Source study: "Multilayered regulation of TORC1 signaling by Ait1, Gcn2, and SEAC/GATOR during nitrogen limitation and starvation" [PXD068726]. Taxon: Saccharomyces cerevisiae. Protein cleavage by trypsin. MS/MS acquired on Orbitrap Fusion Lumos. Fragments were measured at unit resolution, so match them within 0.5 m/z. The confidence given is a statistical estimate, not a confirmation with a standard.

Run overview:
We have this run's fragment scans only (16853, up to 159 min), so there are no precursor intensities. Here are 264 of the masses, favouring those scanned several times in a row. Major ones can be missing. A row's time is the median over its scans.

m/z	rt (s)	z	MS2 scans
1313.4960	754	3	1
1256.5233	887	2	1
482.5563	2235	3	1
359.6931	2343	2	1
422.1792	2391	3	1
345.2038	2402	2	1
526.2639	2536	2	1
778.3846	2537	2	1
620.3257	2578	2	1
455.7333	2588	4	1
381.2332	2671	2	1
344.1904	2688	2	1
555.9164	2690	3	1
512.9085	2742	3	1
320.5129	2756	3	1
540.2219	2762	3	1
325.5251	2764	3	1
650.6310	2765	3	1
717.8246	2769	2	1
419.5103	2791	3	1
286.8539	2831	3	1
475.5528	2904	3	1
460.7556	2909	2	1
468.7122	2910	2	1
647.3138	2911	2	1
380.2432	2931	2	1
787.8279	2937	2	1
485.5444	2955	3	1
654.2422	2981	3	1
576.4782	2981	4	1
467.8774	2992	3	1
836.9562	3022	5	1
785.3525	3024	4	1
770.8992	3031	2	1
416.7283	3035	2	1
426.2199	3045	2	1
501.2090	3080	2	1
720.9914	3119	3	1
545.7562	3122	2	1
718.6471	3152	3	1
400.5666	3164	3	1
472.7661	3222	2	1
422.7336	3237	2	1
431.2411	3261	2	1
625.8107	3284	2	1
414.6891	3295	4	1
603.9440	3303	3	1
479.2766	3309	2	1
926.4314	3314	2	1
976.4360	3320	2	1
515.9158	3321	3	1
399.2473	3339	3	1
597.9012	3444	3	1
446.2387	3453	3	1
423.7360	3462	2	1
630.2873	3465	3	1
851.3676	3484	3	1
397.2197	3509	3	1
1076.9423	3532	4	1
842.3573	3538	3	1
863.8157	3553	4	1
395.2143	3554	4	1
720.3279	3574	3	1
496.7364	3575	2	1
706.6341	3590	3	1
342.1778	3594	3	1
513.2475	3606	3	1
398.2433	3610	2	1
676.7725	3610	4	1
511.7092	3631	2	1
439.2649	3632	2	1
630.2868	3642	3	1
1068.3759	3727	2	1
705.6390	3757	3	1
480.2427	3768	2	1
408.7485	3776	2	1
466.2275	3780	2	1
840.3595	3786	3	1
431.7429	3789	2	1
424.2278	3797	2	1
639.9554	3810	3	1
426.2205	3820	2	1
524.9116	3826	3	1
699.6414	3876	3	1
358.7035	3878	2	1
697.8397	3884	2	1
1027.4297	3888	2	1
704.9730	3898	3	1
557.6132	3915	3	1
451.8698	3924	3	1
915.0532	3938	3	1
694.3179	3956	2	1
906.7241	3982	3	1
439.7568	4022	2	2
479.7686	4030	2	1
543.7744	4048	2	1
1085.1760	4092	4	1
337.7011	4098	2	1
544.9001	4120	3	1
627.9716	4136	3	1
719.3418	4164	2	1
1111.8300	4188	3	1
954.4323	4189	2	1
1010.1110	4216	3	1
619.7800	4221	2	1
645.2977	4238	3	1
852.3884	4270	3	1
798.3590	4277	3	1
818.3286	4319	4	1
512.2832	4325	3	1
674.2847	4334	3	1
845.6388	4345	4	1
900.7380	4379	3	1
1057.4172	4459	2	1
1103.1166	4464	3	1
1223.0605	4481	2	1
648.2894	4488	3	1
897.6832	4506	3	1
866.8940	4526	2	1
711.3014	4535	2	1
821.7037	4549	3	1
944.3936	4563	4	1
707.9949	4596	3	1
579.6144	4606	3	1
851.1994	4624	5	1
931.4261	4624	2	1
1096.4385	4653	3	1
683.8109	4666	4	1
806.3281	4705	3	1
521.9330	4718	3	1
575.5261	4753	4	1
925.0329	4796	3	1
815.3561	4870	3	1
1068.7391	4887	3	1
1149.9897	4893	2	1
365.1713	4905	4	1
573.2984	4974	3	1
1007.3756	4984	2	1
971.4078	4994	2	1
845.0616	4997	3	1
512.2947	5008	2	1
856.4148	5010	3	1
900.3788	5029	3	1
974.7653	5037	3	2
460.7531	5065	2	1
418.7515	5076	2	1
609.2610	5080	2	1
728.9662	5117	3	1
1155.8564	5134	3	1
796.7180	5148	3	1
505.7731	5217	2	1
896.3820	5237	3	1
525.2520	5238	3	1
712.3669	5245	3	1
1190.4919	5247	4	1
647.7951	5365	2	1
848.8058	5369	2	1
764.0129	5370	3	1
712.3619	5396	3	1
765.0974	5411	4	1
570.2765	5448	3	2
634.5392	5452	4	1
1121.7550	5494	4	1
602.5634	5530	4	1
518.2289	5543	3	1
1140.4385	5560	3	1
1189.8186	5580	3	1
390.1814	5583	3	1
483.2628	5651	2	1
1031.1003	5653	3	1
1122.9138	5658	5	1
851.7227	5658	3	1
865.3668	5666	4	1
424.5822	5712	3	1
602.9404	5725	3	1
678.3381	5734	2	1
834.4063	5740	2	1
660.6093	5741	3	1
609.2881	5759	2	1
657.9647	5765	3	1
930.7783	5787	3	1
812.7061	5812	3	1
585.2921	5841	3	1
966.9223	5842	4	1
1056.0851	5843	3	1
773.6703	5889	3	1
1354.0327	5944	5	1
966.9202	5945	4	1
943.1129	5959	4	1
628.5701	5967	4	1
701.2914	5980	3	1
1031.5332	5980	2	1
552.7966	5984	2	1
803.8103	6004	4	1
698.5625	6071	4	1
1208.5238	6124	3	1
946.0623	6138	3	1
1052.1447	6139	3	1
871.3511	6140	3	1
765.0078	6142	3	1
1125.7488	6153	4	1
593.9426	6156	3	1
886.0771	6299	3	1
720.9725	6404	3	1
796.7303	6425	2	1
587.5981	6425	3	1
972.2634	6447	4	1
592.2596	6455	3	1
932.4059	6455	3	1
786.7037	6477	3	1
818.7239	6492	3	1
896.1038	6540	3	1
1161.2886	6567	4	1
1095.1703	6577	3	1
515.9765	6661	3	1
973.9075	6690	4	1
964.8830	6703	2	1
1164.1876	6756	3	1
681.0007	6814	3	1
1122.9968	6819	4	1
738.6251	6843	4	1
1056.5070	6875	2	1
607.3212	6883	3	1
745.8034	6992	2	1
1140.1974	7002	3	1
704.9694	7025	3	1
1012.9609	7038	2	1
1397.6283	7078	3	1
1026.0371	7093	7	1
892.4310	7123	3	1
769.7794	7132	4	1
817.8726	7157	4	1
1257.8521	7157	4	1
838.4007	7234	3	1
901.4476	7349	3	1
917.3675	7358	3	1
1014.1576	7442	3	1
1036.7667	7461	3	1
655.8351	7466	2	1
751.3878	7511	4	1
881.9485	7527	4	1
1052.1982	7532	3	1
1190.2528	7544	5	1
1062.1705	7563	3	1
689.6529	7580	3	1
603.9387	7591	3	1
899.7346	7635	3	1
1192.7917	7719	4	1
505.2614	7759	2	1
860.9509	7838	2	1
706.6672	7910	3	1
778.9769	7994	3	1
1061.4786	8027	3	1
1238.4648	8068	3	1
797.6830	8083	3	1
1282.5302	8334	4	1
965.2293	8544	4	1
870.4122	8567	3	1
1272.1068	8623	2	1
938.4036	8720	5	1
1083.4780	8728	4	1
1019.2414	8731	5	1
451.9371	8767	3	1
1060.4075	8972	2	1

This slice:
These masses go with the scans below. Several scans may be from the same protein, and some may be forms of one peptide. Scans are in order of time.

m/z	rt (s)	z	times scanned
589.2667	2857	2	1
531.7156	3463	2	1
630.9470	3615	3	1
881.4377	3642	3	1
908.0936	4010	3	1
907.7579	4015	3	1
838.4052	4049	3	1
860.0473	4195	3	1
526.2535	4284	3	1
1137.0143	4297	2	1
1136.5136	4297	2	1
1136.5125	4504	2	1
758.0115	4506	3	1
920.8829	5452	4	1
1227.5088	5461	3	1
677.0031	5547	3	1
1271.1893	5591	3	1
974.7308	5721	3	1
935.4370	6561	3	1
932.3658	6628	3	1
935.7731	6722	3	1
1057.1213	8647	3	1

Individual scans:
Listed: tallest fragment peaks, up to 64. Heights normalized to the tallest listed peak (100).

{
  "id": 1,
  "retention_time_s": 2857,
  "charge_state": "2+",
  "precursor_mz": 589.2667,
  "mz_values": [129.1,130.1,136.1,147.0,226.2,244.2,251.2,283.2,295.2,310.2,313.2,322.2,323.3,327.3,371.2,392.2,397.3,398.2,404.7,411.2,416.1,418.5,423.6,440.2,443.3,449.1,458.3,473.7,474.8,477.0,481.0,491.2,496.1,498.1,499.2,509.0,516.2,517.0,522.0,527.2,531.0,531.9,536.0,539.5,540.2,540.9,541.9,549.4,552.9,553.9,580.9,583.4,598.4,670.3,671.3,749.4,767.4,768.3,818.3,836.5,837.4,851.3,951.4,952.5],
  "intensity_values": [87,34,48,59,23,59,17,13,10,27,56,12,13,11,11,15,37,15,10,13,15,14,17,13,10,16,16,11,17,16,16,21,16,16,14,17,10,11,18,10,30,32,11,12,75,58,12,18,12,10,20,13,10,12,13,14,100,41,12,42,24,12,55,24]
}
ID: KDS[+79.9663]PSSVSYK (99%)
Marked peaks:
m/z 147.0: y1 +K
m/z 310.2: y2 +Y
m/z 397.3: y3 +S
m/z 583.4: y5 +SV
m/z 670.3: y6 +S
m/z 767.4: y7 +P
m/z 244.2: b2 +KD
m/z 411.2: b3 +S[+79.9663]
m/z 129.1: y1-H2O
m/z 836.5: y8-H3PO4
m/z 951.4: y9-H3PO4
m/z 226.2: b2-H2O
m/z 313.2: b3-H3PO4
m/z 491.2: b4-NH3
m/z 851.3: b8-NH3
m/z 540.2: precursor-H3PO4^2+
m/z 136.1: immonium Y
m/z 768.3: y7 13C
m/z 837.4: y8-H3PO4 13C
m/z 952.5: y9-H3PO4 13C

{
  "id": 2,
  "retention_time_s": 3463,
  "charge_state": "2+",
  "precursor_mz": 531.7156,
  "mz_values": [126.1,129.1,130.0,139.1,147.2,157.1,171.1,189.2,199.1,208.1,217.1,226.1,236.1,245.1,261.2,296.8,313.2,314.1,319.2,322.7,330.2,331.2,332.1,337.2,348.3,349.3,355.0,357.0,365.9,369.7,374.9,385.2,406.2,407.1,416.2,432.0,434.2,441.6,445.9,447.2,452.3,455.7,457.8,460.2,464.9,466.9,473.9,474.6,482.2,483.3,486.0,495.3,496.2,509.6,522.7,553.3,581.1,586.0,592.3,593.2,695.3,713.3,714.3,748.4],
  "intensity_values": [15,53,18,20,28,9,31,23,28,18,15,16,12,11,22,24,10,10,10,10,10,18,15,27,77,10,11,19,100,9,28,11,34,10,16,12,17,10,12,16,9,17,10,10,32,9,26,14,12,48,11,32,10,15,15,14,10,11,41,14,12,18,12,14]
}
ID: ESSS[+79.9663]PFSNK (50%); alternatively ESS[+79.9663]SPFSNK (45%)
Marked peaks, taking the likeliest candidate:
m/z 147.2: y1 +K
m/z 261.2: y2 +N
m/z 348.3: y3 +S
m/z 495.3: y4 +F
m/z 592.3: y5 +P
m/z 217.1: b2 +ES
m/z 129.1: y1-H2O
m/z 748.4: y7-H3PO4
m/z 199.1: b2-H2O
m/z 189.2: a2
m/z 331.2: y3-NH3 or y6-H3PO4^2+
m/z 522.7: precursor-H2O^2+
m/z 496.2: y4 13C
m/z 593.2: y5 13C

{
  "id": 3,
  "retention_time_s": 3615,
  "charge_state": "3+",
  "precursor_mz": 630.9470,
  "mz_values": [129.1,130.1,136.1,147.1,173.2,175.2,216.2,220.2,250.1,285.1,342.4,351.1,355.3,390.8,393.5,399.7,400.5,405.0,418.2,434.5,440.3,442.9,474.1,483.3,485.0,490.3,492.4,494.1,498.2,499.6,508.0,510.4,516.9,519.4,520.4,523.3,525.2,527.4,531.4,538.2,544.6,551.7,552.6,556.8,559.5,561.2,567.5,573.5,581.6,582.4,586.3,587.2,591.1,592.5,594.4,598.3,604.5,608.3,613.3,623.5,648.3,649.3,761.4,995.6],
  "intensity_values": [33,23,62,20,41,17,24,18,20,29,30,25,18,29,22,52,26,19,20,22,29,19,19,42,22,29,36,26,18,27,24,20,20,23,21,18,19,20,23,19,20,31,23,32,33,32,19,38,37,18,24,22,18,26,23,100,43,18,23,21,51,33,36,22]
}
ID: RRGS[+79.9663]EDDSFLSSQGNR (98%)
Marked peaks:
m/z 175.2: y1 +R
m/z 474.1: y4 +QGN
m/z 561.2: y5 +S
m/z 648.3: y6 +S
m/z 761.4: y7 +L
m/z 995.6: y9 +SF
m/z 498.2: y9^2+
m/z 492.4: b8^2+
m/z 220.2: b4-H3PO4^2+
m/z 399.7: b7-H3PO4^2+
m/z 516.9: b9-H3PO4^2+
m/z 556.8: b9-H2O^2+
m/z 573.5: b10-H3PO4^2+
m/z 129.1: a1
m/z 285.1: a2 or b5-H3PO4^2+
m/z 342.4: a3 or b6-H3PO4^2+
m/z 483.3: b8-H2O^2+ or b13-H3PO4^3+
m/z 613.3: y11^2+ or b10-H2O^2+
m/z 598.3: precursor-H3PO4^3+

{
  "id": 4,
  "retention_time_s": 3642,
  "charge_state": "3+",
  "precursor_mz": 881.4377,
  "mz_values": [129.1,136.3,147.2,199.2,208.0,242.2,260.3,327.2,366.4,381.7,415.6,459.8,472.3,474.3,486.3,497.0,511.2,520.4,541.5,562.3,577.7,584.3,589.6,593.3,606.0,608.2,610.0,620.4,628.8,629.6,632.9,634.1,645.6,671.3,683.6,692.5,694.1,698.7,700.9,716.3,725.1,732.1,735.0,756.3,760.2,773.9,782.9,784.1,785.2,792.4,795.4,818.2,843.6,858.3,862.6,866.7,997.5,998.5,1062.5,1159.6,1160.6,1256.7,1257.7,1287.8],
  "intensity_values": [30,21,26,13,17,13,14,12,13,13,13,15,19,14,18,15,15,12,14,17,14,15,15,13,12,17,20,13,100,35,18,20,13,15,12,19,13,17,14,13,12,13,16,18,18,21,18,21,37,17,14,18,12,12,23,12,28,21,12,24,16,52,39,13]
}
ID: KIKSSTS[+79.9663]VQSSATPPSNTSSNPDIK at M+1 (20%); alternatively KIKSS[+79.9663]TSVQSSATPPSNTSSNPDIK at M+1 (15%); alternatively KIKS[+79.9663]STSVQSSATPPSNTSSNPDIK at M+1 (15%); alternatively KIKSSTSVQSS[+79.9663]ATPPSNTSSNPDIK at M+1 (10%)
Marked peaks, taking the likeliest candidate:
m/z 147.2: y1 +K
m/z 260.3: y2 +I
m/z 472.3: y4 +PD
m/z 1062.5: y10
m/z 1159.6: y11 +P
m/z 1256.7: y12 +P
m/z 628.8: y12^2+
m/z 520.4: b9^2+
m/z 129.1: y1-H2O
m/z 795.4: b7-NH3
m/z 634.1: b12-H2O^2+
m/z 1287.8: b13-H3PO4
m/z 785.2: b16-H3PO4^2+
m/z 242.2: b2 or y2-H2O
m/z 1160.6: y11 13C
m/z 1257.7: y12 13C

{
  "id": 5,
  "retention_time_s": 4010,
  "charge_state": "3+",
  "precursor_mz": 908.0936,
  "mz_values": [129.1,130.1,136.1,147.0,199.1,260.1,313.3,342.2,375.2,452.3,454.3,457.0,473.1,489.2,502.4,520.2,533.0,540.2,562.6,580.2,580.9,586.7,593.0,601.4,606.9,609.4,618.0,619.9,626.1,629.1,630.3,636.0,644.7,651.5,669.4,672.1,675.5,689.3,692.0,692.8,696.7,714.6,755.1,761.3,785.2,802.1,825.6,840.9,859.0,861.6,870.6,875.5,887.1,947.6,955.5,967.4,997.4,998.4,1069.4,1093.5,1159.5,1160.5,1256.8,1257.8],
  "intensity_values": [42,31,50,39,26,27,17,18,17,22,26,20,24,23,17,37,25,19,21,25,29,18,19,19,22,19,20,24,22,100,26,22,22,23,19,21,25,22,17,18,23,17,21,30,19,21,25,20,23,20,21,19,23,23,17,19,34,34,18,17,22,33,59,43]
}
ID: KIKSS[+79.9663]TSVQSSAT[+79.9663]PPSNTSSNPDIK at M+1 (15%); alternatively KIKS[+79.9663]STSVQSSAT[+79.9663]PPSNTSSNPDIK at M+1 (15%); alternatively KIKSSTS[+79.9663]VQSSAT[+79.9663]PPSNTSSNPDIK at M+1 (10%); alternatively KIKSST[+79.9663]SVQSSAT[+79.9663]PPSNTSSNPDIK at M+1 (5%)
Marked peaks, taking the likeliest candidate:
m/z 147.0: y1 +K
m/z 260.1: y2 +I
m/z 375.2: y3 +D
m/z 861.6: y8
m/z 1159.5: y11 +PSN
m/z 580.2: y11^2+
m/z 1256.8: y12 +P
m/z 629.1: y12^2+
m/z 755.1: y14^2+ +AT[+79.9663]
m/z 955.5: y18^2+
m/z 520.2: b9^2+
m/z 129.1: y1-H2O
m/z 619.9: y12-H2O^2+
m/z 342.2: a3
m/z 875.5: precursor-H3PO4^3+
m/z 1257.8: y12 13C

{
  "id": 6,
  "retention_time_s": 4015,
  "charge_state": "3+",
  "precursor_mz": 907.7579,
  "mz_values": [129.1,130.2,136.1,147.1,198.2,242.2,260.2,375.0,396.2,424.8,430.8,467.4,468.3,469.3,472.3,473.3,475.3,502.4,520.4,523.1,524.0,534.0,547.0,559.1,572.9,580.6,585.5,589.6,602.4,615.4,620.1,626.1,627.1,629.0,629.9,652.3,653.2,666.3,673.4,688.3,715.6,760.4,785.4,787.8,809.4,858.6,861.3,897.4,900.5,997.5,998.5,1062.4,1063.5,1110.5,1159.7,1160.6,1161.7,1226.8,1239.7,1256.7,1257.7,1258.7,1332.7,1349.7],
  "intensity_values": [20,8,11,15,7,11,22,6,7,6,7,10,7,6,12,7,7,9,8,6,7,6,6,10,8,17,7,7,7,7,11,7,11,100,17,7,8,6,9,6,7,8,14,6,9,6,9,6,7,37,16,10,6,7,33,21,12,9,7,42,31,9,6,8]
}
ID: KIKS[+79.9663]STSVQSS[+79.9663]ATPPSNTSSNPDIK (5%); alternatively KIKS[+79.9663]STSVQSSAT[+79.9663]PPSNTSSNPDIK (5%); alternatively KIKSSTSVQSS[+79.9663]AT[+79.9663]PPSNTSSNPDIK (5%); alternatively KIKSSTS[+79.9663]VQSS[+79.9663]ATPPSNTSSNPDIK (5%)
Marked peaks, taking the likeliest candidate:
m/z 147.1: y1 +K
m/z 260.2: y2 +I
m/z 472.3: y4 +PD
m/z 673.4: y6 +SN
m/z 760.4: y7 +S
m/z 861.3: y8 +T
m/z 1062.4: y10 +SN
m/z 1159.7: y11 +P
m/z 580.6: y11^2+
m/z 1256.7: y12 +P
m/z 629.0: y12^2+
m/z 242.2: b2 +KI
m/z 129.1: y1-H2O
m/z 1063.5: y10 13C
m/z 1160.6: y11 13C
m/z 1257.7: y12 13C

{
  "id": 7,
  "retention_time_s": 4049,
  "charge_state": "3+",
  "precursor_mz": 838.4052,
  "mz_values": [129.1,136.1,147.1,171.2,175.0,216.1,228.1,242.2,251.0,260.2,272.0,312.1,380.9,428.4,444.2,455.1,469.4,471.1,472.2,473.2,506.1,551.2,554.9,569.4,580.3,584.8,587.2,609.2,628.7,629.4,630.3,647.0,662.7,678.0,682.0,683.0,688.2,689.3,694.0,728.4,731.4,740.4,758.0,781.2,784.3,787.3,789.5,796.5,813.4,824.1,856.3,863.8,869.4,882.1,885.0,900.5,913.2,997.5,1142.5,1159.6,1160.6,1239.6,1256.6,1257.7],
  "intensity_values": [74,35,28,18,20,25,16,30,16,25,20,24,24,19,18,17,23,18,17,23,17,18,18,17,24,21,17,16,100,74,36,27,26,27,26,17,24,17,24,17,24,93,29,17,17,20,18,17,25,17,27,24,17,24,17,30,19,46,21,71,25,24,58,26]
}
ID: IKSSTS[+79.9663]VQSSATPPSNTSSNPDIK (25%); alternatively IKSS[+79.9663]TSVQSSATPPSNTSSNPDIK (20%); alternatively IKS[+79.9663]STSVQSSATPPSNTSSNPDIK (20%); alternatively IKSST[+79.9663]SVQSSATPPSNTSSNPDIK (15%)
Marked peaks, taking the likeliest candidate:
m/z 147.1: y1 +K
m/z 260.2: y2 +I
m/z 380.9: y7^2+
m/z 1159.6: y11
m/z 1256.6: y12 +P
m/z 242.2: b2 +IK
m/z 678.0: b13^2+
m/z 129.1: y1-H2O
m/z 1142.5: y11-NH3
m/z 813.4: b8-H3PO4
m/z 900.5: b9-H3PO4
m/z 580.3: b12-H3PO4^2+ or y11^2+
m/z 628.7: y12^2+ or b13-H3PO4^2+
m/z 1239.6: b12-H2O or y12-NH3
m/z 1160.6: y11 13C
m/z 1257.7: y12 13C

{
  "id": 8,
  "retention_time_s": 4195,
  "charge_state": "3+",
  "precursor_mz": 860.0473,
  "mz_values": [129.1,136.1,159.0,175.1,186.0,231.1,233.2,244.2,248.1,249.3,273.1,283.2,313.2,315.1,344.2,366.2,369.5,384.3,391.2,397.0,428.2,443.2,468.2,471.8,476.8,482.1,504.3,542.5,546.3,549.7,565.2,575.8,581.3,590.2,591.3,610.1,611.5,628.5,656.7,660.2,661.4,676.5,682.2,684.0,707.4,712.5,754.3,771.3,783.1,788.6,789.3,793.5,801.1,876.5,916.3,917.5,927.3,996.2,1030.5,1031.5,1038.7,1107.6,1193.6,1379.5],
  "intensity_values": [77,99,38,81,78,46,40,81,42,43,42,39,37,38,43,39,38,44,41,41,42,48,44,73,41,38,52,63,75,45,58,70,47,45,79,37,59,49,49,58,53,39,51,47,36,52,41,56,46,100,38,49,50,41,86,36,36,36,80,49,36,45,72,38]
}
ID: SANEFYSSGQQGQYNQQNNQER at M+1 (98%)
Marked peaks:
m/z 175.1: y1 +R
m/z 546.3: y4 +NQE
m/z 660.2: y5 +N
m/z 788.6: y6 +Q
m/z 916.3: y7 +Q
m/z 1030.5: y8 +N
m/z 1193.6: y9 +Y
m/z 754.3: y12^2+ +QGQ
m/z 159.0: b2 +SA
m/z 273.1: b3 +N
m/z 712.5: b6 +EFY
m/z 136.1: immonium Y
m/z 1031.5: y8 13C

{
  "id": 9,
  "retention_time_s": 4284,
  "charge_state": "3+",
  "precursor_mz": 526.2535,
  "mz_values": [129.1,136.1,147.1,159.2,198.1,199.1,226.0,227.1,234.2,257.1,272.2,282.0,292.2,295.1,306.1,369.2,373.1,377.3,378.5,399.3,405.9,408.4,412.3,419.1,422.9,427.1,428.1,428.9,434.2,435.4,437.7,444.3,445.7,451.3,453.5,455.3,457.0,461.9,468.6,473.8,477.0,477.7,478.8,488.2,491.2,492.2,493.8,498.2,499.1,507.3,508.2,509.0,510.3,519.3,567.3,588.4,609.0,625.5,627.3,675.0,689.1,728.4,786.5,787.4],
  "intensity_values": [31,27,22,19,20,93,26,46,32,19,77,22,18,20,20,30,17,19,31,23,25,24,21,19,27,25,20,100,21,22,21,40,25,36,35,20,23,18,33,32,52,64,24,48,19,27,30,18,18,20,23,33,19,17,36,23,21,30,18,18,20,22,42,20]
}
ID: NPQGYAC[+57.0215]PTHYLR (90%)
Marked peaks:
m/z 451.3: y3 +YLR
m/z 588.4: y4 +H
m/z 786.5: y6 +PT
m/z 473.8: y7^2+ +C[+57.0215]
m/z 509.0: y8^2+ +A
m/z 434.2: y3-NH3
m/z 136.1: immonium Y
m/z 787.4: y6 13C

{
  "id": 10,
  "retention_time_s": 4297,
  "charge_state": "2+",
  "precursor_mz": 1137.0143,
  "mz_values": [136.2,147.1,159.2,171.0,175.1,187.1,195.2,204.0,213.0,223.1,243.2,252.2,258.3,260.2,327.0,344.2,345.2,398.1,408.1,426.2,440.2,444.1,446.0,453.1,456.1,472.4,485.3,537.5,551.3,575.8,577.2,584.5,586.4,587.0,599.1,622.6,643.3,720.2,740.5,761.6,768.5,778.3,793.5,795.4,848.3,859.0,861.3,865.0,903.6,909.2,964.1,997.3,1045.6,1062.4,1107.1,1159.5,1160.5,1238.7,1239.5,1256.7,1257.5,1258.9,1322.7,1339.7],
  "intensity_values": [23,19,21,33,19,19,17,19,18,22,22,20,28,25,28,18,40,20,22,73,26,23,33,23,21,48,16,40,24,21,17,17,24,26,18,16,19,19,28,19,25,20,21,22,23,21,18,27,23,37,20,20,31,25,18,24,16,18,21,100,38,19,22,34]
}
ID: SSTSVQSSAT[+79.9663]PPSNTSSNPDIK at M+1 (55%); alternatively SSTSVQS[+79.9663]SATPPSNTSSNPDIK at M+1 (10%); alternatively SSTSVQSS[+79.9663]ATPPSNTSSNPDIK at M+1 (10%); alternatively SSTS[+79.9663]VQSSATPPSNTSSNPDIK at M+1 (5%)
Marked peaks, taking the likeliest candidate:
m/z 260.2: y2 +IK
m/z 472.4: y4 +PD
m/z 586.4: y5 +N
m/z 861.3: y8 +TSS
m/z 1062.4: y10 +SN
m/z 1159.5: y11 +P
m/z 1256.7: y12 +P
m/z 175.1: b2 +SS
m/z 243.2: y2-NH3
m/z 1045.6: y10-NH3
m/z 1238.7: y12-H2O
m/z 1239.5: y12-NH3
m/z 1339.7: y13-H3PO4
m/z 258.3: b3-H2O
m/z 345.2: b4-H2O
m/z 444.1: b5-H2O
m/z 147.1: y1 or a2
m/z 1160.5: y11 13C

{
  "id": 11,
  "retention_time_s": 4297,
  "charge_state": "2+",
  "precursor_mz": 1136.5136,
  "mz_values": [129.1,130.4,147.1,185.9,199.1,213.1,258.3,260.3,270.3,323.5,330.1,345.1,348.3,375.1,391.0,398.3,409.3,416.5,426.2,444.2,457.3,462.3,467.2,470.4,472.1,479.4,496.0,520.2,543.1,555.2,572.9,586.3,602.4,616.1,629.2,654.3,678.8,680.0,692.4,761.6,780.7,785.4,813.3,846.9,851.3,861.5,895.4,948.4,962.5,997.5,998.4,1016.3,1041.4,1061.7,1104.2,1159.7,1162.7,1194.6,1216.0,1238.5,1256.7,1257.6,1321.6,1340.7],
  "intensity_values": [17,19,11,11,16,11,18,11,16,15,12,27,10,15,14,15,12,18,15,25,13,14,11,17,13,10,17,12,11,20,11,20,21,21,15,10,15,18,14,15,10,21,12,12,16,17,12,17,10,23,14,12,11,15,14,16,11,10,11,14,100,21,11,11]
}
ID: SSTSVQS[+79.9663]SATPPSNTSSNPDIK (50%); alternatively SSTSVQSS[+79.9663]ATPPSNTSSNPDIK (30%)
Marked peaks, taking the likeliest candidate:
m/z 260.3: y2 +IK
m/z 375.1: y3 +D
m/z 472.1: y4 +P
m/z 586.3: y5 +N
m/z 861.5: y8 +TSS
m/z 1159.7: y11 +PSN
m/z 1256.7: y12 +P
m/z 462.3: b5
m/z 1016.3: b10
m/z 129.1: y1-H2O
m/z 1340.7: y13-NH3
m/z 258.3: b3-H2O
m/z 345.1: b4-H2O
m/z 444.2: b5-H2O
m/z 147.1: y1 or a2
m/z 1257.6: y12 13C

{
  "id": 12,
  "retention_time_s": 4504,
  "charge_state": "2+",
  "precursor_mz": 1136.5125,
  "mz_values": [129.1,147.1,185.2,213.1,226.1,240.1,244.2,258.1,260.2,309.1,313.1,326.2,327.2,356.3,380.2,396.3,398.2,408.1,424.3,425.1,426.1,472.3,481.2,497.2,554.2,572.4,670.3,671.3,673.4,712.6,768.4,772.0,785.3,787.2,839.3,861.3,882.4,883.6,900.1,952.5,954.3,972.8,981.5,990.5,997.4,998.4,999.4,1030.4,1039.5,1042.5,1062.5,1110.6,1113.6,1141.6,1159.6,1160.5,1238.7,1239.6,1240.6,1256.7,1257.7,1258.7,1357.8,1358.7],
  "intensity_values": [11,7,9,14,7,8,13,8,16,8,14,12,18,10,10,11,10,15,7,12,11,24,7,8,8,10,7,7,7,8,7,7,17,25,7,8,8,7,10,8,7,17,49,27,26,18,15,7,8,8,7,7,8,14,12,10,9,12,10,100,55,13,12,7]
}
ID: S[+79.9663]STSVQSSATPPSNTSSNPDIK (50%); alternatively SS[+79.9663]TSVQSSATPPSNTSSNPDIK (20%); alternatively SSTS[+79.9663]VQSSATPPSNTSSNPDIK (15%); alternatively SST[+79.9663]SVQSSATPPSNTSSNPDIK (5%)
Marked peaks, taking the likeliest candidate:
m/z 147.1: y1 +K
m/z 260.2: y2 +I
m/z 472.3: y4 +PD
m/z 673.4: y6 +SN
m/z 861.3: y8 +TS
m/z 1062.5: y10 +SN
m/z 1159.6: y11 +P
m/z 1256.7: y12 +P
m/z 1357.8: y13 +T
m/z 670.3: b6
m/z 129.1: y1-H2O
m/z 1141.6: y11-H2O
m/z 1238.7: y12-H2O
m/z 1239.6: y12-NH3
m/z 258.1: b3-H3PO4
m/z 425.1: b4-H2O
m/z 572.4: b6-H3PO4
m/z 1160.5: y11 13C
m/z 1240.6: y12-NH3 13C
m/z 1257.7: y12 13C
m/z 1358.7: y13 13C

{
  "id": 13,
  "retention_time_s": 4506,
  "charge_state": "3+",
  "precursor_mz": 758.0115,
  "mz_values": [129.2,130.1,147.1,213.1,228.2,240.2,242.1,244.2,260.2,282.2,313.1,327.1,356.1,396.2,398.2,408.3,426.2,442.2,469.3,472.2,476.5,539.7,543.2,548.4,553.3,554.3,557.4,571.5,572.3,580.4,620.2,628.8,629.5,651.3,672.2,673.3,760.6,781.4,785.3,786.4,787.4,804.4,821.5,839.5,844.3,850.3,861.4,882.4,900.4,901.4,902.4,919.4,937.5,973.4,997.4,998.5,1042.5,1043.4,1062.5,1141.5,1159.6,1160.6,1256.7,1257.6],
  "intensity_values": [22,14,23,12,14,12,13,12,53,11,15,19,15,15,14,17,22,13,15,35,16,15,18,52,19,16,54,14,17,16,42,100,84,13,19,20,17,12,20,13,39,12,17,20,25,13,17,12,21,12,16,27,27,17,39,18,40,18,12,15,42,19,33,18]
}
ID: SSTS[+79.9663]VQSSATPPSNTSSNPDIK (30%); alternatively S[+79.9663]STSVQSSATPPSNTSSNPDIK (20%); alternatively SS[+79.9663]TSVQSSATPPSNTSSNPDIK (10%); alternatively SSTSVQSSAT[+79.9663]PPSNTSSNPDIK (10%)
Marked peaks, taking the likeliest candidate:
m/z 147.1: y1 +K
m/z 260.2: y2 +I
m/z 472.2: y4 +PD
m/z 673.3: y6 +SN
m/z 861.4: y8 +TS
m/z 1062.5: y10 +SN
m/z 1159.6: y11 +P
m/z 580.4: y11^2+
m/z 1256.7: y12 +P
m/z 628.8: y12^2+
m/z 844.3: b8
m/z 557.4: b11^2+ +ATP
m/z 571.5: y11-H2O^2+
m/z 572.3: b6-H3PO4
m/z 548.4: b11-H2O^2+
m/z 900.4: b19-H3PO4^2+
m/z 1160.6: y11 13C
m/z 1257.6: y12 13C

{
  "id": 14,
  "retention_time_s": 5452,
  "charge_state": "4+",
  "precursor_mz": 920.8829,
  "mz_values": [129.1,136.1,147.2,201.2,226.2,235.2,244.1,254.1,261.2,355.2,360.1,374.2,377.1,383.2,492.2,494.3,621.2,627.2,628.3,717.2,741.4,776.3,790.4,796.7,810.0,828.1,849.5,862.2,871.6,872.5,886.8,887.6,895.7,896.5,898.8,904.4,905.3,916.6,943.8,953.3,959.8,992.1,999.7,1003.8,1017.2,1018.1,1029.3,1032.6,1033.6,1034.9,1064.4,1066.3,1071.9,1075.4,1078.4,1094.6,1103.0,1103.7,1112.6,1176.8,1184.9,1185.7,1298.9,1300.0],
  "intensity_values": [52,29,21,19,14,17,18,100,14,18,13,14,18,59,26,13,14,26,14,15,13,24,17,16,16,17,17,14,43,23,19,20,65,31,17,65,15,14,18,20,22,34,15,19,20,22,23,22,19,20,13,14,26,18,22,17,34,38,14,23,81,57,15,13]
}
ID: S[+79.9663]S[+79.9663]DEEDFNDIYGDDKPTTTEEVKKEEEQNK at M+1 (70%); alternatively S[+79.9663]SDEEDFNDIY[+79.9663]GDDKPTTTEEVKKEEEQNK at M+1 (15%); alternatively SS[+79.9663]DEEDFNDIY[+79.9663]GDDKPTTTEEVKKEEEQNK at M+1 (10%)
Marked peaks, taking the likeliest candidate:
m/z 147.2: y1 +K
m/z 261.2: y2 +N
m/z 776.3: y6
m/z 904.4: y7 +K
m/z 1032.6: y8 +K
m/z 796.7: y13^2+
m/z 895.7: y15^2+ +PT
m/z 959.8: y16^2+ +K
m/z 1017.2: y17^2+ +D
m/z 1103.0: y19^2+ +GD
m/z 1184.9: y20^2+ +Y
m/z 1298.9: y22^2+ +DI
m/z 129.1: y1-H2O
m/z 244.1: y2-NH3
m/z 896.5: precursor-H3PO4^4+
m/z 136.1: immonium Y
m/z 905.3: y7 13C

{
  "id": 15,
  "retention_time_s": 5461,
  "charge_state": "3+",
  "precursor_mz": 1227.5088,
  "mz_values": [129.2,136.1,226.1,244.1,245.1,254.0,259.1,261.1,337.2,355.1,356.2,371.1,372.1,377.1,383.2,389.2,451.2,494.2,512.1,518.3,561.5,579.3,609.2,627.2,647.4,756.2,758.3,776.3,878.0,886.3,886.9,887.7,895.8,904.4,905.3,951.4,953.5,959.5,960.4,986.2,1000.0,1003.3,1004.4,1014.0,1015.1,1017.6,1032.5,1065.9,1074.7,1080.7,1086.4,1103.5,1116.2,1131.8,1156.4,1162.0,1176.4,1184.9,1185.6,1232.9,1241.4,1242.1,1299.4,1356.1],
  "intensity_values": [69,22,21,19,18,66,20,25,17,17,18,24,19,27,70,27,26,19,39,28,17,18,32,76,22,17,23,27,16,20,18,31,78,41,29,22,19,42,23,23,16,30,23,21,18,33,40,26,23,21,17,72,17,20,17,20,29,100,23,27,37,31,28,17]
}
ID: S[+79.9663]S[+79.9663]DEEDFNDIYGDDKPTTTEEVKKEEEQNK at M+1 (98%)
Marked peaks:
m/z 261.1: y2 +NK
m/z 389.2: y3 +Q
m/z 518.3: y4 +E
m/z 647.4: y5 +E
m/z 776.3: y6 +E
m/z 904.4: y7 +K
m/z 1032.5: y8 +K
m/z 895.8: y15^2+
m/z 959.5: y16^2+ +K
m/z 1074.7: y18^2+ +DD
m/z 1103.5: y19^2+ +G
m/z 1184.9: y20^2+ +Y
m/z 1241.4: y21^2+ +I
m/z 1356.1: y23^2+ +ND
m/z 129.2: y1-H2O
m/z 244.1: y2-NH3
m/z 371.1: y3-H2O
m/z 758.3: y6-H2O
m/z 986.2: b8-H3PO4
m/z 1086.4: b18-H2O^2+
m/z 886.3: y7-H2O or y15-H2O^2+
m/z 136.1: immonium Y
m/z 905.3: y7 13C

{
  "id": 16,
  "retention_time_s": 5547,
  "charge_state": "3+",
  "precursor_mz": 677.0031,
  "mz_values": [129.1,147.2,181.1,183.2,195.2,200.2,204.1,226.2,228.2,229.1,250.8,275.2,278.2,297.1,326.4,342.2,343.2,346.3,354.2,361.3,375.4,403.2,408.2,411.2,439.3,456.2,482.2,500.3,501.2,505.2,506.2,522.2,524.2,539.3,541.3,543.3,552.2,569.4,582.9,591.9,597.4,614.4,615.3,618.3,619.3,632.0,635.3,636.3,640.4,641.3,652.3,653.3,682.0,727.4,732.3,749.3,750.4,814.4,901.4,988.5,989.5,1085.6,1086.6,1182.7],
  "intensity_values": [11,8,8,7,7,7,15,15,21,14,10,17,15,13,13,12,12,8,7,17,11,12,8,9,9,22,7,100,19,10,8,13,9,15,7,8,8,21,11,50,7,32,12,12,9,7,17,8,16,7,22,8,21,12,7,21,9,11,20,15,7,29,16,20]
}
ID: INNNIT[+79.9663]PPPSSSLNPGAAGK (99%)
Marked peaks:
m/z 147.2: y1 +K
m/z 204.1: y2 +G
m/z 275.2: y3 +A
m/z 346.3: y4 +A
m/z 403.2: y5 +G
m/z 500.3: y6 +P
m/z 250.8: y6^2+
m/z 614.4: y7 +N
m/z 727.4: y8 +L
m/z 408.2: y9^2+ +S
m/z 988.5: y11 +SS
m/z 1085.6: y12 +P
m/z 543.3: y12^2+
m/z 1182.7: y13 +P
m/z 591.9: y13^2+
m/z 640.4: y14^2+ +P
m/z 228.2: b2 +IN
m/z 342.2: b3 +N
m/z 456.2: b4 +N
m/z 569.4: b5 +I
m/z 129.1: y1-H2O
m/z 482.2: y6-H2O
m/z 597.4: y7-NH3
m/z 582.9: y13-H2O^2+
m/z 682.0: y15-H3PO4^2+
m/z 439.3: b4-NH3
m/z 732.3: b6-H2O
m/z 749.3: b7-H3PO4
m/z 200.2: a2
m/z 541.3: a5
m/z 814.4: y9 or b15^2+
m/z 901.4: y10 or y18^2+
m/z 501.2: y6 13C
m/z 615.3: y7 13C
m/z 989.5: y11 13C
m/z 1086.6: y12 13C

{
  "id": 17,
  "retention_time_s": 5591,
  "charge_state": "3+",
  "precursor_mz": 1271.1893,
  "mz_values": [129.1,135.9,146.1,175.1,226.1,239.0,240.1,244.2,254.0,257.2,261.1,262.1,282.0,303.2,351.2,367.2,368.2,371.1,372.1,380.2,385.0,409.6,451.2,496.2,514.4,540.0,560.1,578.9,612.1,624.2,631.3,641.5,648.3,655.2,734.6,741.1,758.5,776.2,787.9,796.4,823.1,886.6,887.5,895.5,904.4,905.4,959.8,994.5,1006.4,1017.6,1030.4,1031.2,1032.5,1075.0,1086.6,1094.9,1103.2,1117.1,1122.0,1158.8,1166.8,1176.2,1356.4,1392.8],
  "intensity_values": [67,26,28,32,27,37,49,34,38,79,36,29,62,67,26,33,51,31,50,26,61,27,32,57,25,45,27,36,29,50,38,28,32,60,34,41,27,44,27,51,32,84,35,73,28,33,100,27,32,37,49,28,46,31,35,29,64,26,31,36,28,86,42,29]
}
ID: MS[+79.9663]S[+79.9663]DEEDFNDIYGDDKPTTTEEVKKEEEQNK at M+1 (60%); alternatively MSS[+79.9663]DEEDFNDIY[+79.9663]GDDKPTTTEEVKKEEEQNK at M+1 (15%); alternatively MS[+79.9663]SDEEDFNDIY[+79.9663]GDDKPTTTEEVKKEEEQNK at M+1 (10%)
Marked peaks, taking the likeliest candidate:
m/z 261.1: y2 +NK
m/z 776.2: y6
m/z 904.4: y7 +K
m/z 1032.5: y8 +K
m/z 895.5: y15^2+
m/z 959.8: y16^2+ +K
m/z 1075.0: y18^2+ +DD
m/z 1103.2: y19^2+ +G
m/z 129.1: y1-H2O
m/z 758.5: y6-H2O
m/z 368.2: b3-H3PO4
m/z 612.1: b5-H3PO4
m/z 741.1: b6-H3PO4
m/z 1117.1: b9-H3PO4
m/z 135.9: immonium Y

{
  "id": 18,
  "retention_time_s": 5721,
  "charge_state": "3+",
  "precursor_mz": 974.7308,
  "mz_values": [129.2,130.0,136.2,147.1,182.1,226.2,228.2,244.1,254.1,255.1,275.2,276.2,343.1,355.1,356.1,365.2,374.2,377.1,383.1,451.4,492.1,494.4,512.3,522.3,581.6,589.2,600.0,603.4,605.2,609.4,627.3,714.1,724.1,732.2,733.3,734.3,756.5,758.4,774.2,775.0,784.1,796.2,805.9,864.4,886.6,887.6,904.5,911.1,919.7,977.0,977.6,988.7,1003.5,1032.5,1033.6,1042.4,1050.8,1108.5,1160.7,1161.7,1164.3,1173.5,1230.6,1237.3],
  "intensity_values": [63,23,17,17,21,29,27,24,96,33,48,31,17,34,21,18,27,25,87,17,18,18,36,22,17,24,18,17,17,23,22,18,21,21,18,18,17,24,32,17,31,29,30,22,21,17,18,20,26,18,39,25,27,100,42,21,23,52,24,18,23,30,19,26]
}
ID: S[+79.9663]S[+79.9663]DEEDFNDIYGDDKPTTTEEVKK (99%)
Marked peaks:
m/z 147.1: y1 +K
m/z 275.2: y2 +K
m/z 374.2: y3 +V
m/z 1032.5: y9
m/z 1160.7: y10 +K
m/z 805.9: y14^2+
m/z 977.0: y17^2+ +NDI
m/z 1050.8: y18^2+ +F
m/z 1108.5: y19^2+ +D
m/z 1237.3: y21^2+ +EE
m/z 129.2: y1-H2O
m/z 911.1: y16-H2O^2+
m/z 136.2: immonium Y
m/z 1033.6: y9 13C
m/z 1161.7: y10 13C

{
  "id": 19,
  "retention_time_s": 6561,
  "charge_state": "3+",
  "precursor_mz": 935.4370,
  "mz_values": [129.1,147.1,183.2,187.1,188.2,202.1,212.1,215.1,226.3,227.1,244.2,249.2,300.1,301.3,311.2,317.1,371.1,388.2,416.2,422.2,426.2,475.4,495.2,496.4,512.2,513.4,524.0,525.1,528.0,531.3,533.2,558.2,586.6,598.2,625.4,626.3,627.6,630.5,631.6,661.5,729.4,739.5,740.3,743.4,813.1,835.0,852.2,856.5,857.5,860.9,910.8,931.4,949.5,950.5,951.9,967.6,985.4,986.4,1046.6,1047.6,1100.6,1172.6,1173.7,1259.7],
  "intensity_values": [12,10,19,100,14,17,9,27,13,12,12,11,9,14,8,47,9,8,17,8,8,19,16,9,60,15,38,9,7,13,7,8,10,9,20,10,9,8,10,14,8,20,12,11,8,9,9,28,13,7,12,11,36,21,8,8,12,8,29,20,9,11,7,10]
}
ID: SNDVQTIGNTSNTDSGS[+79.9663]PPLNLPNGPK (80%); alternatively SNDVQTIGNTSNTDS[+79.9663]GSPPLNLPNGPK (5%)
Marked peaks, taking the likeliest candidate:
m/z 147.1: y1 +K
m/z 244.2: y2 +P
m/z 301.3: y3 +G
m/z 512.2: y5 +PN
m/z 625.4: y6 +L
m/z 739.5: y7 +N
m/z 949.5: y9 +PL
m/z 475.4: y9^2+
m/z 1046.6: y10 +P
m/z 524.0: y10^2+
m/z 202.1: b2 +SN
m/z 317.1: b3 +D
m/z 416.2: b4 +V
m/z 129.1: y1-H2O
m/z 1172.6: y12-H3PO4
m/z 1259.7: y13-H3PO4
m/z 630.5: y13-H3PO4^2+
m/z 300.1: b3-NH3
m/z 388.2: a4
m/z 513.4: y5 13C
m/z 626.3: y6 13C
m/z 950.5: y9 13C
m/z 1047.6: y10 13C
m/z 1173.7: y12-H3PO4 13C

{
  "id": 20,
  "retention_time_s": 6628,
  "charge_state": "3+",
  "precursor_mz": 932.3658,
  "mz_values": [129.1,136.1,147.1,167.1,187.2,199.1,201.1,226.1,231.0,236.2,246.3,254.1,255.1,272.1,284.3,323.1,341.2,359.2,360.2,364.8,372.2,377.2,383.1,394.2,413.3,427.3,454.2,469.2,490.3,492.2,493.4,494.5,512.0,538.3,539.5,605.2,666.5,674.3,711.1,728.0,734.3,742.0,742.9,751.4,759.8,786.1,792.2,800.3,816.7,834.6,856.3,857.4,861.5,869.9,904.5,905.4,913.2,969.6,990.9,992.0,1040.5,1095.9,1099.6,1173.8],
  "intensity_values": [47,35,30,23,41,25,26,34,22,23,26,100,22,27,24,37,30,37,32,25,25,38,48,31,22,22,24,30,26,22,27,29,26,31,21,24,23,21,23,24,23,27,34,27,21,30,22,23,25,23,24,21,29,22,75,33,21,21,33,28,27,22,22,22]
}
ID: SS[+79.9663]DEEDFNDIY[+79.9663]GDDKPTTTEEVK at M+1 (20%); alternatively S[+79.9663]SDEEDFNDIY[+79.9663]GDDKPTTTEEVK at M+1 (15%); alternatively S[+79.9663]SDEEDFNDIYGDDKPTT[+79.9663]TEEVK at M+1 (5%); alternatively S[+79.9663]S[+79.9663]DEEDFNDIYGDDKPTTTEEVK at M+1 (5%)
Marked peaks, taking the likeliest candidate:
m/z 147.1: y1 +K
m/z 246.3: y2 +V
m/z 605.2: y5 +TEE
m/z 904.5: y8 +PTT
m/z 742.9: b6
m/z 129.1: y1-H2O
m/z 272.1: b3-H3PO4
m/z 792.2: b7-H3PO4
m/z 905.4: y8 13C

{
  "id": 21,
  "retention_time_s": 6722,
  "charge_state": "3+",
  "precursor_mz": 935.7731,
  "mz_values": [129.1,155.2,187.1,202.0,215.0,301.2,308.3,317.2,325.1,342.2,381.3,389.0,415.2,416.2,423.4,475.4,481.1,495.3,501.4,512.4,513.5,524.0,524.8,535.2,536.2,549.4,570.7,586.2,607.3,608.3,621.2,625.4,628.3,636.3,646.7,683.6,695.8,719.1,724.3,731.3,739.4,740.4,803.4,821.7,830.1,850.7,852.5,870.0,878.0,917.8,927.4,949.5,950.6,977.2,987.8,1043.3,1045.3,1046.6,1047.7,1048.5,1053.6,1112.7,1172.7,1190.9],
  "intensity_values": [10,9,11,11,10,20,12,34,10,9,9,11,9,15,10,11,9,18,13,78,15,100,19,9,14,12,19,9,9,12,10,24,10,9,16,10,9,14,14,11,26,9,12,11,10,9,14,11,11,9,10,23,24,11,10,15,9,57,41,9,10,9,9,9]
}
ID: SNDVQTIGNTSNTDSGS[+79.9663]PPLNLPNGPK at M+1 (45%); alternatively SNDVQTIGNTSNTDS[+79.9663]GSPPLNLPNGPK at M+1 (20%); alternatively SNDVQTIGNTS[+79.9663]NTDSGSPPLNLPNGPK at M+1 (10%); alternatively SNDVQTIGNTSNT[+79.9663]DSGSPPLNLPNGPK at M+1 (10%)
Marked peaks, taking the likeliest candidate:
m/z 301.2: y3 +GPK
m/z 415.2: y4 +N
m/z 512.4: y5 +P
m/z 625.4: y6 +L
m/z 739.4: y7 +N
m/z 852.5: y8 +L
m/z 949.5: y9 +P
m/z 475.4: y9^2+
m/z 1046.6: y10 +P
m/z 524.0: y10^2+
m/z 317.2: b3 +SND
m/z 416.2: b4 +V
m/z 724.3: b14^2+
m/z 977.2: b19^2+
m/z 495.3: y5-NH3
m/z 608.3: y6-NH3
m/z 1172.7: y12-H3PO4
m/z 628.3: b6-NH3
m/z 513.5: y5 13C
m/z 1047.7: y10 13C

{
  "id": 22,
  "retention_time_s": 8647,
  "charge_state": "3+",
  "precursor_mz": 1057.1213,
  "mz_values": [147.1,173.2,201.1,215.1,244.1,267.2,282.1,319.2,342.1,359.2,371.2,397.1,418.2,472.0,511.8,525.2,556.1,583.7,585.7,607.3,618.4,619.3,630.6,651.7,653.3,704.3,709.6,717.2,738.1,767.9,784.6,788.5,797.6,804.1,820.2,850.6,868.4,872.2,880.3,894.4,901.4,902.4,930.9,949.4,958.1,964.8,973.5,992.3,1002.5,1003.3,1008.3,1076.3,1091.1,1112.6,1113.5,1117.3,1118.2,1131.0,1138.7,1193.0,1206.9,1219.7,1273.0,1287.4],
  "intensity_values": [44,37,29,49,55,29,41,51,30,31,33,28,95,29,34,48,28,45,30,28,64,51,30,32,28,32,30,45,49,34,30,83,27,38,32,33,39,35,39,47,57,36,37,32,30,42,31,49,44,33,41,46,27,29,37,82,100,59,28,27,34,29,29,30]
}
ID: MYDNES[+79.9663]NEQFDQDLDDQTLAVSIVGDK (70%); alternatively MY[+79.9663]DNESNEQFDQDLDDQTLAVSIVGDK (20%)
Marked peaks, taking the likeliest candidate:
m/z 147.1: y1 +K
m/z 319.2: y3 +GD
m/z 418.2: y4 +V
m/z 618.4: y6 +SI
m/z 717.2: y7 +V
m/z 788.5: y8 +A
m/z 901.4: y9 +L
m/z 1002.5: y10 +T
m/z 653.3: b5
m/z 820.2: b6 +S[+79.9663]
m/z 1112.6: y11-H2O
m/z 267.2: a2
m/z 902.4: y9 13C
m/z 1003.3: y10 13C

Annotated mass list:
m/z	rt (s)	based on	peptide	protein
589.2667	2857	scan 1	KDS[+79.9663]PSSVSYK	MXR1
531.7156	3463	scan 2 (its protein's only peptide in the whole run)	ESSS[+79.9663]PFSNK (site uncertain)	GAT2 (rests on one peptide)
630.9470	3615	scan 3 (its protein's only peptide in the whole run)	RRGS[+79.9663]EDDSFLSSQGNR	NTH2 (rests on one peptide)
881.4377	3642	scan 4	KIKSSTS[+79.9663]VQSSATPPSNTSSNPDIK at M+1 (only a guess)	GAT1, if the peptide is right
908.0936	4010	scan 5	KIKSS[+79.9663]TSVQSSAT[+79.9663]PPSNTSSNPDIK at M+1 (only a guess)	GAT1, if the peptide is right
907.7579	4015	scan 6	KIKS[+79.9663]STSVQSS[+79.9663]ATPPSNTSSNPDIK (only a guess)	GAT1, if the peptide is right
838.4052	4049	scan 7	IKSSTS[+79.9663]VQSSATPPSNTSSNPDIK (only a guess)	GAT1, if the peptide is right
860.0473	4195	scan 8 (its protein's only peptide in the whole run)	SANEFYSSGQQGQYNQQNNQER at M+1	YNL208W (rests on one peptide)
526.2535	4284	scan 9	NPQGYAC[+57.0215]PTHYLR	MXR1
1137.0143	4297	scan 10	SSTSVQSSAT[+79.9663]PPSNTSSNPDIK at M+1 (site uncertain)	GAT1
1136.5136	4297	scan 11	SSTSVQS[+79.9663]SATPPSNTSSNPDIK (only a guess)	GAT1, if the peptide is right
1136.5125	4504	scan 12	S[+79.9663]STSVQSSATPPSNTSSNPDIK (site uncertain)	GAT1
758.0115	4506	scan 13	SSTS[+79.9663]VQSSATPPSNTSSNPDIK (only a guess)	GAT1, if the peptide is right
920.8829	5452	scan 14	S[+79.9663]S[+79.9663]DEEDFNDIYGDDKPTTTEEVKKEEEQNK at M+1 (site uncertain)	HRP1
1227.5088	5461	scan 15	S[+79.9663]S[+79.9663]DEEDFNDIYGDDKPTTTEEVKKEEEQNK at M+1	HRP1
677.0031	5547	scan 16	INNNIT[+79.9663]PPPSSSLNPGAAGK	GAT1
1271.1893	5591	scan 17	MS[+79.9663]S[+79.9663]DEEDFNDIYGDDKPTTTEEVKKEEEQNK at M+1 (site uncertain)	HRP1
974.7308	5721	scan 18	S[+79.9663]S[+79.9663]DEEDFNDIYGDDKPTTTEEVKK	HRP1
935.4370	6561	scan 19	SNDVQTIGNTSNTDSGS[+79.9663]PPLNLPNGPK (site uncertain)	HRP1
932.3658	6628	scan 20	SS[+79.9663]DEEDFNDIY[+79.9663]GDDKPTTTEEVK at M+1 (only a guess)	HRP1, if the peptide is right
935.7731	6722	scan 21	SNDVQTIGNTSNTDSGS[+79.9663]PPLNLPNGPK at M+1 (site uncertain)	HRP1
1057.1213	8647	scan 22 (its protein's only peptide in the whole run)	MYDNES[+79.9663]NEQFDQDLDDQTLAVSIVGDK (site uncertain)	GCD6 (rests on one peptide)

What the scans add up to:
- Scans 1 and 9: 2 peptides of Peptide methionine sulfoxide reductase (MXR1, P40029). These scans cover residues 56-65 and 170-182 of its 184 residues.
- Scans 10, 12 and 16: 2 peptides of Transcriptional regulatory protein GAT1 (GAT1, P43574). These scans cover residues 288-309 and 364-383 of its 510 residues. Scans 4, 5, 6, 7, 11 and 13 may belong here too.
- Scans 14, 15, 17, 18, 19 and 21: 4 peptides of Nuclear polyadenylated RNA-binding protein 4 (HRP1, Q99383). These scans cover residues 1-31 and 446-472 of its 534 residues. Scan 20 may belong here too.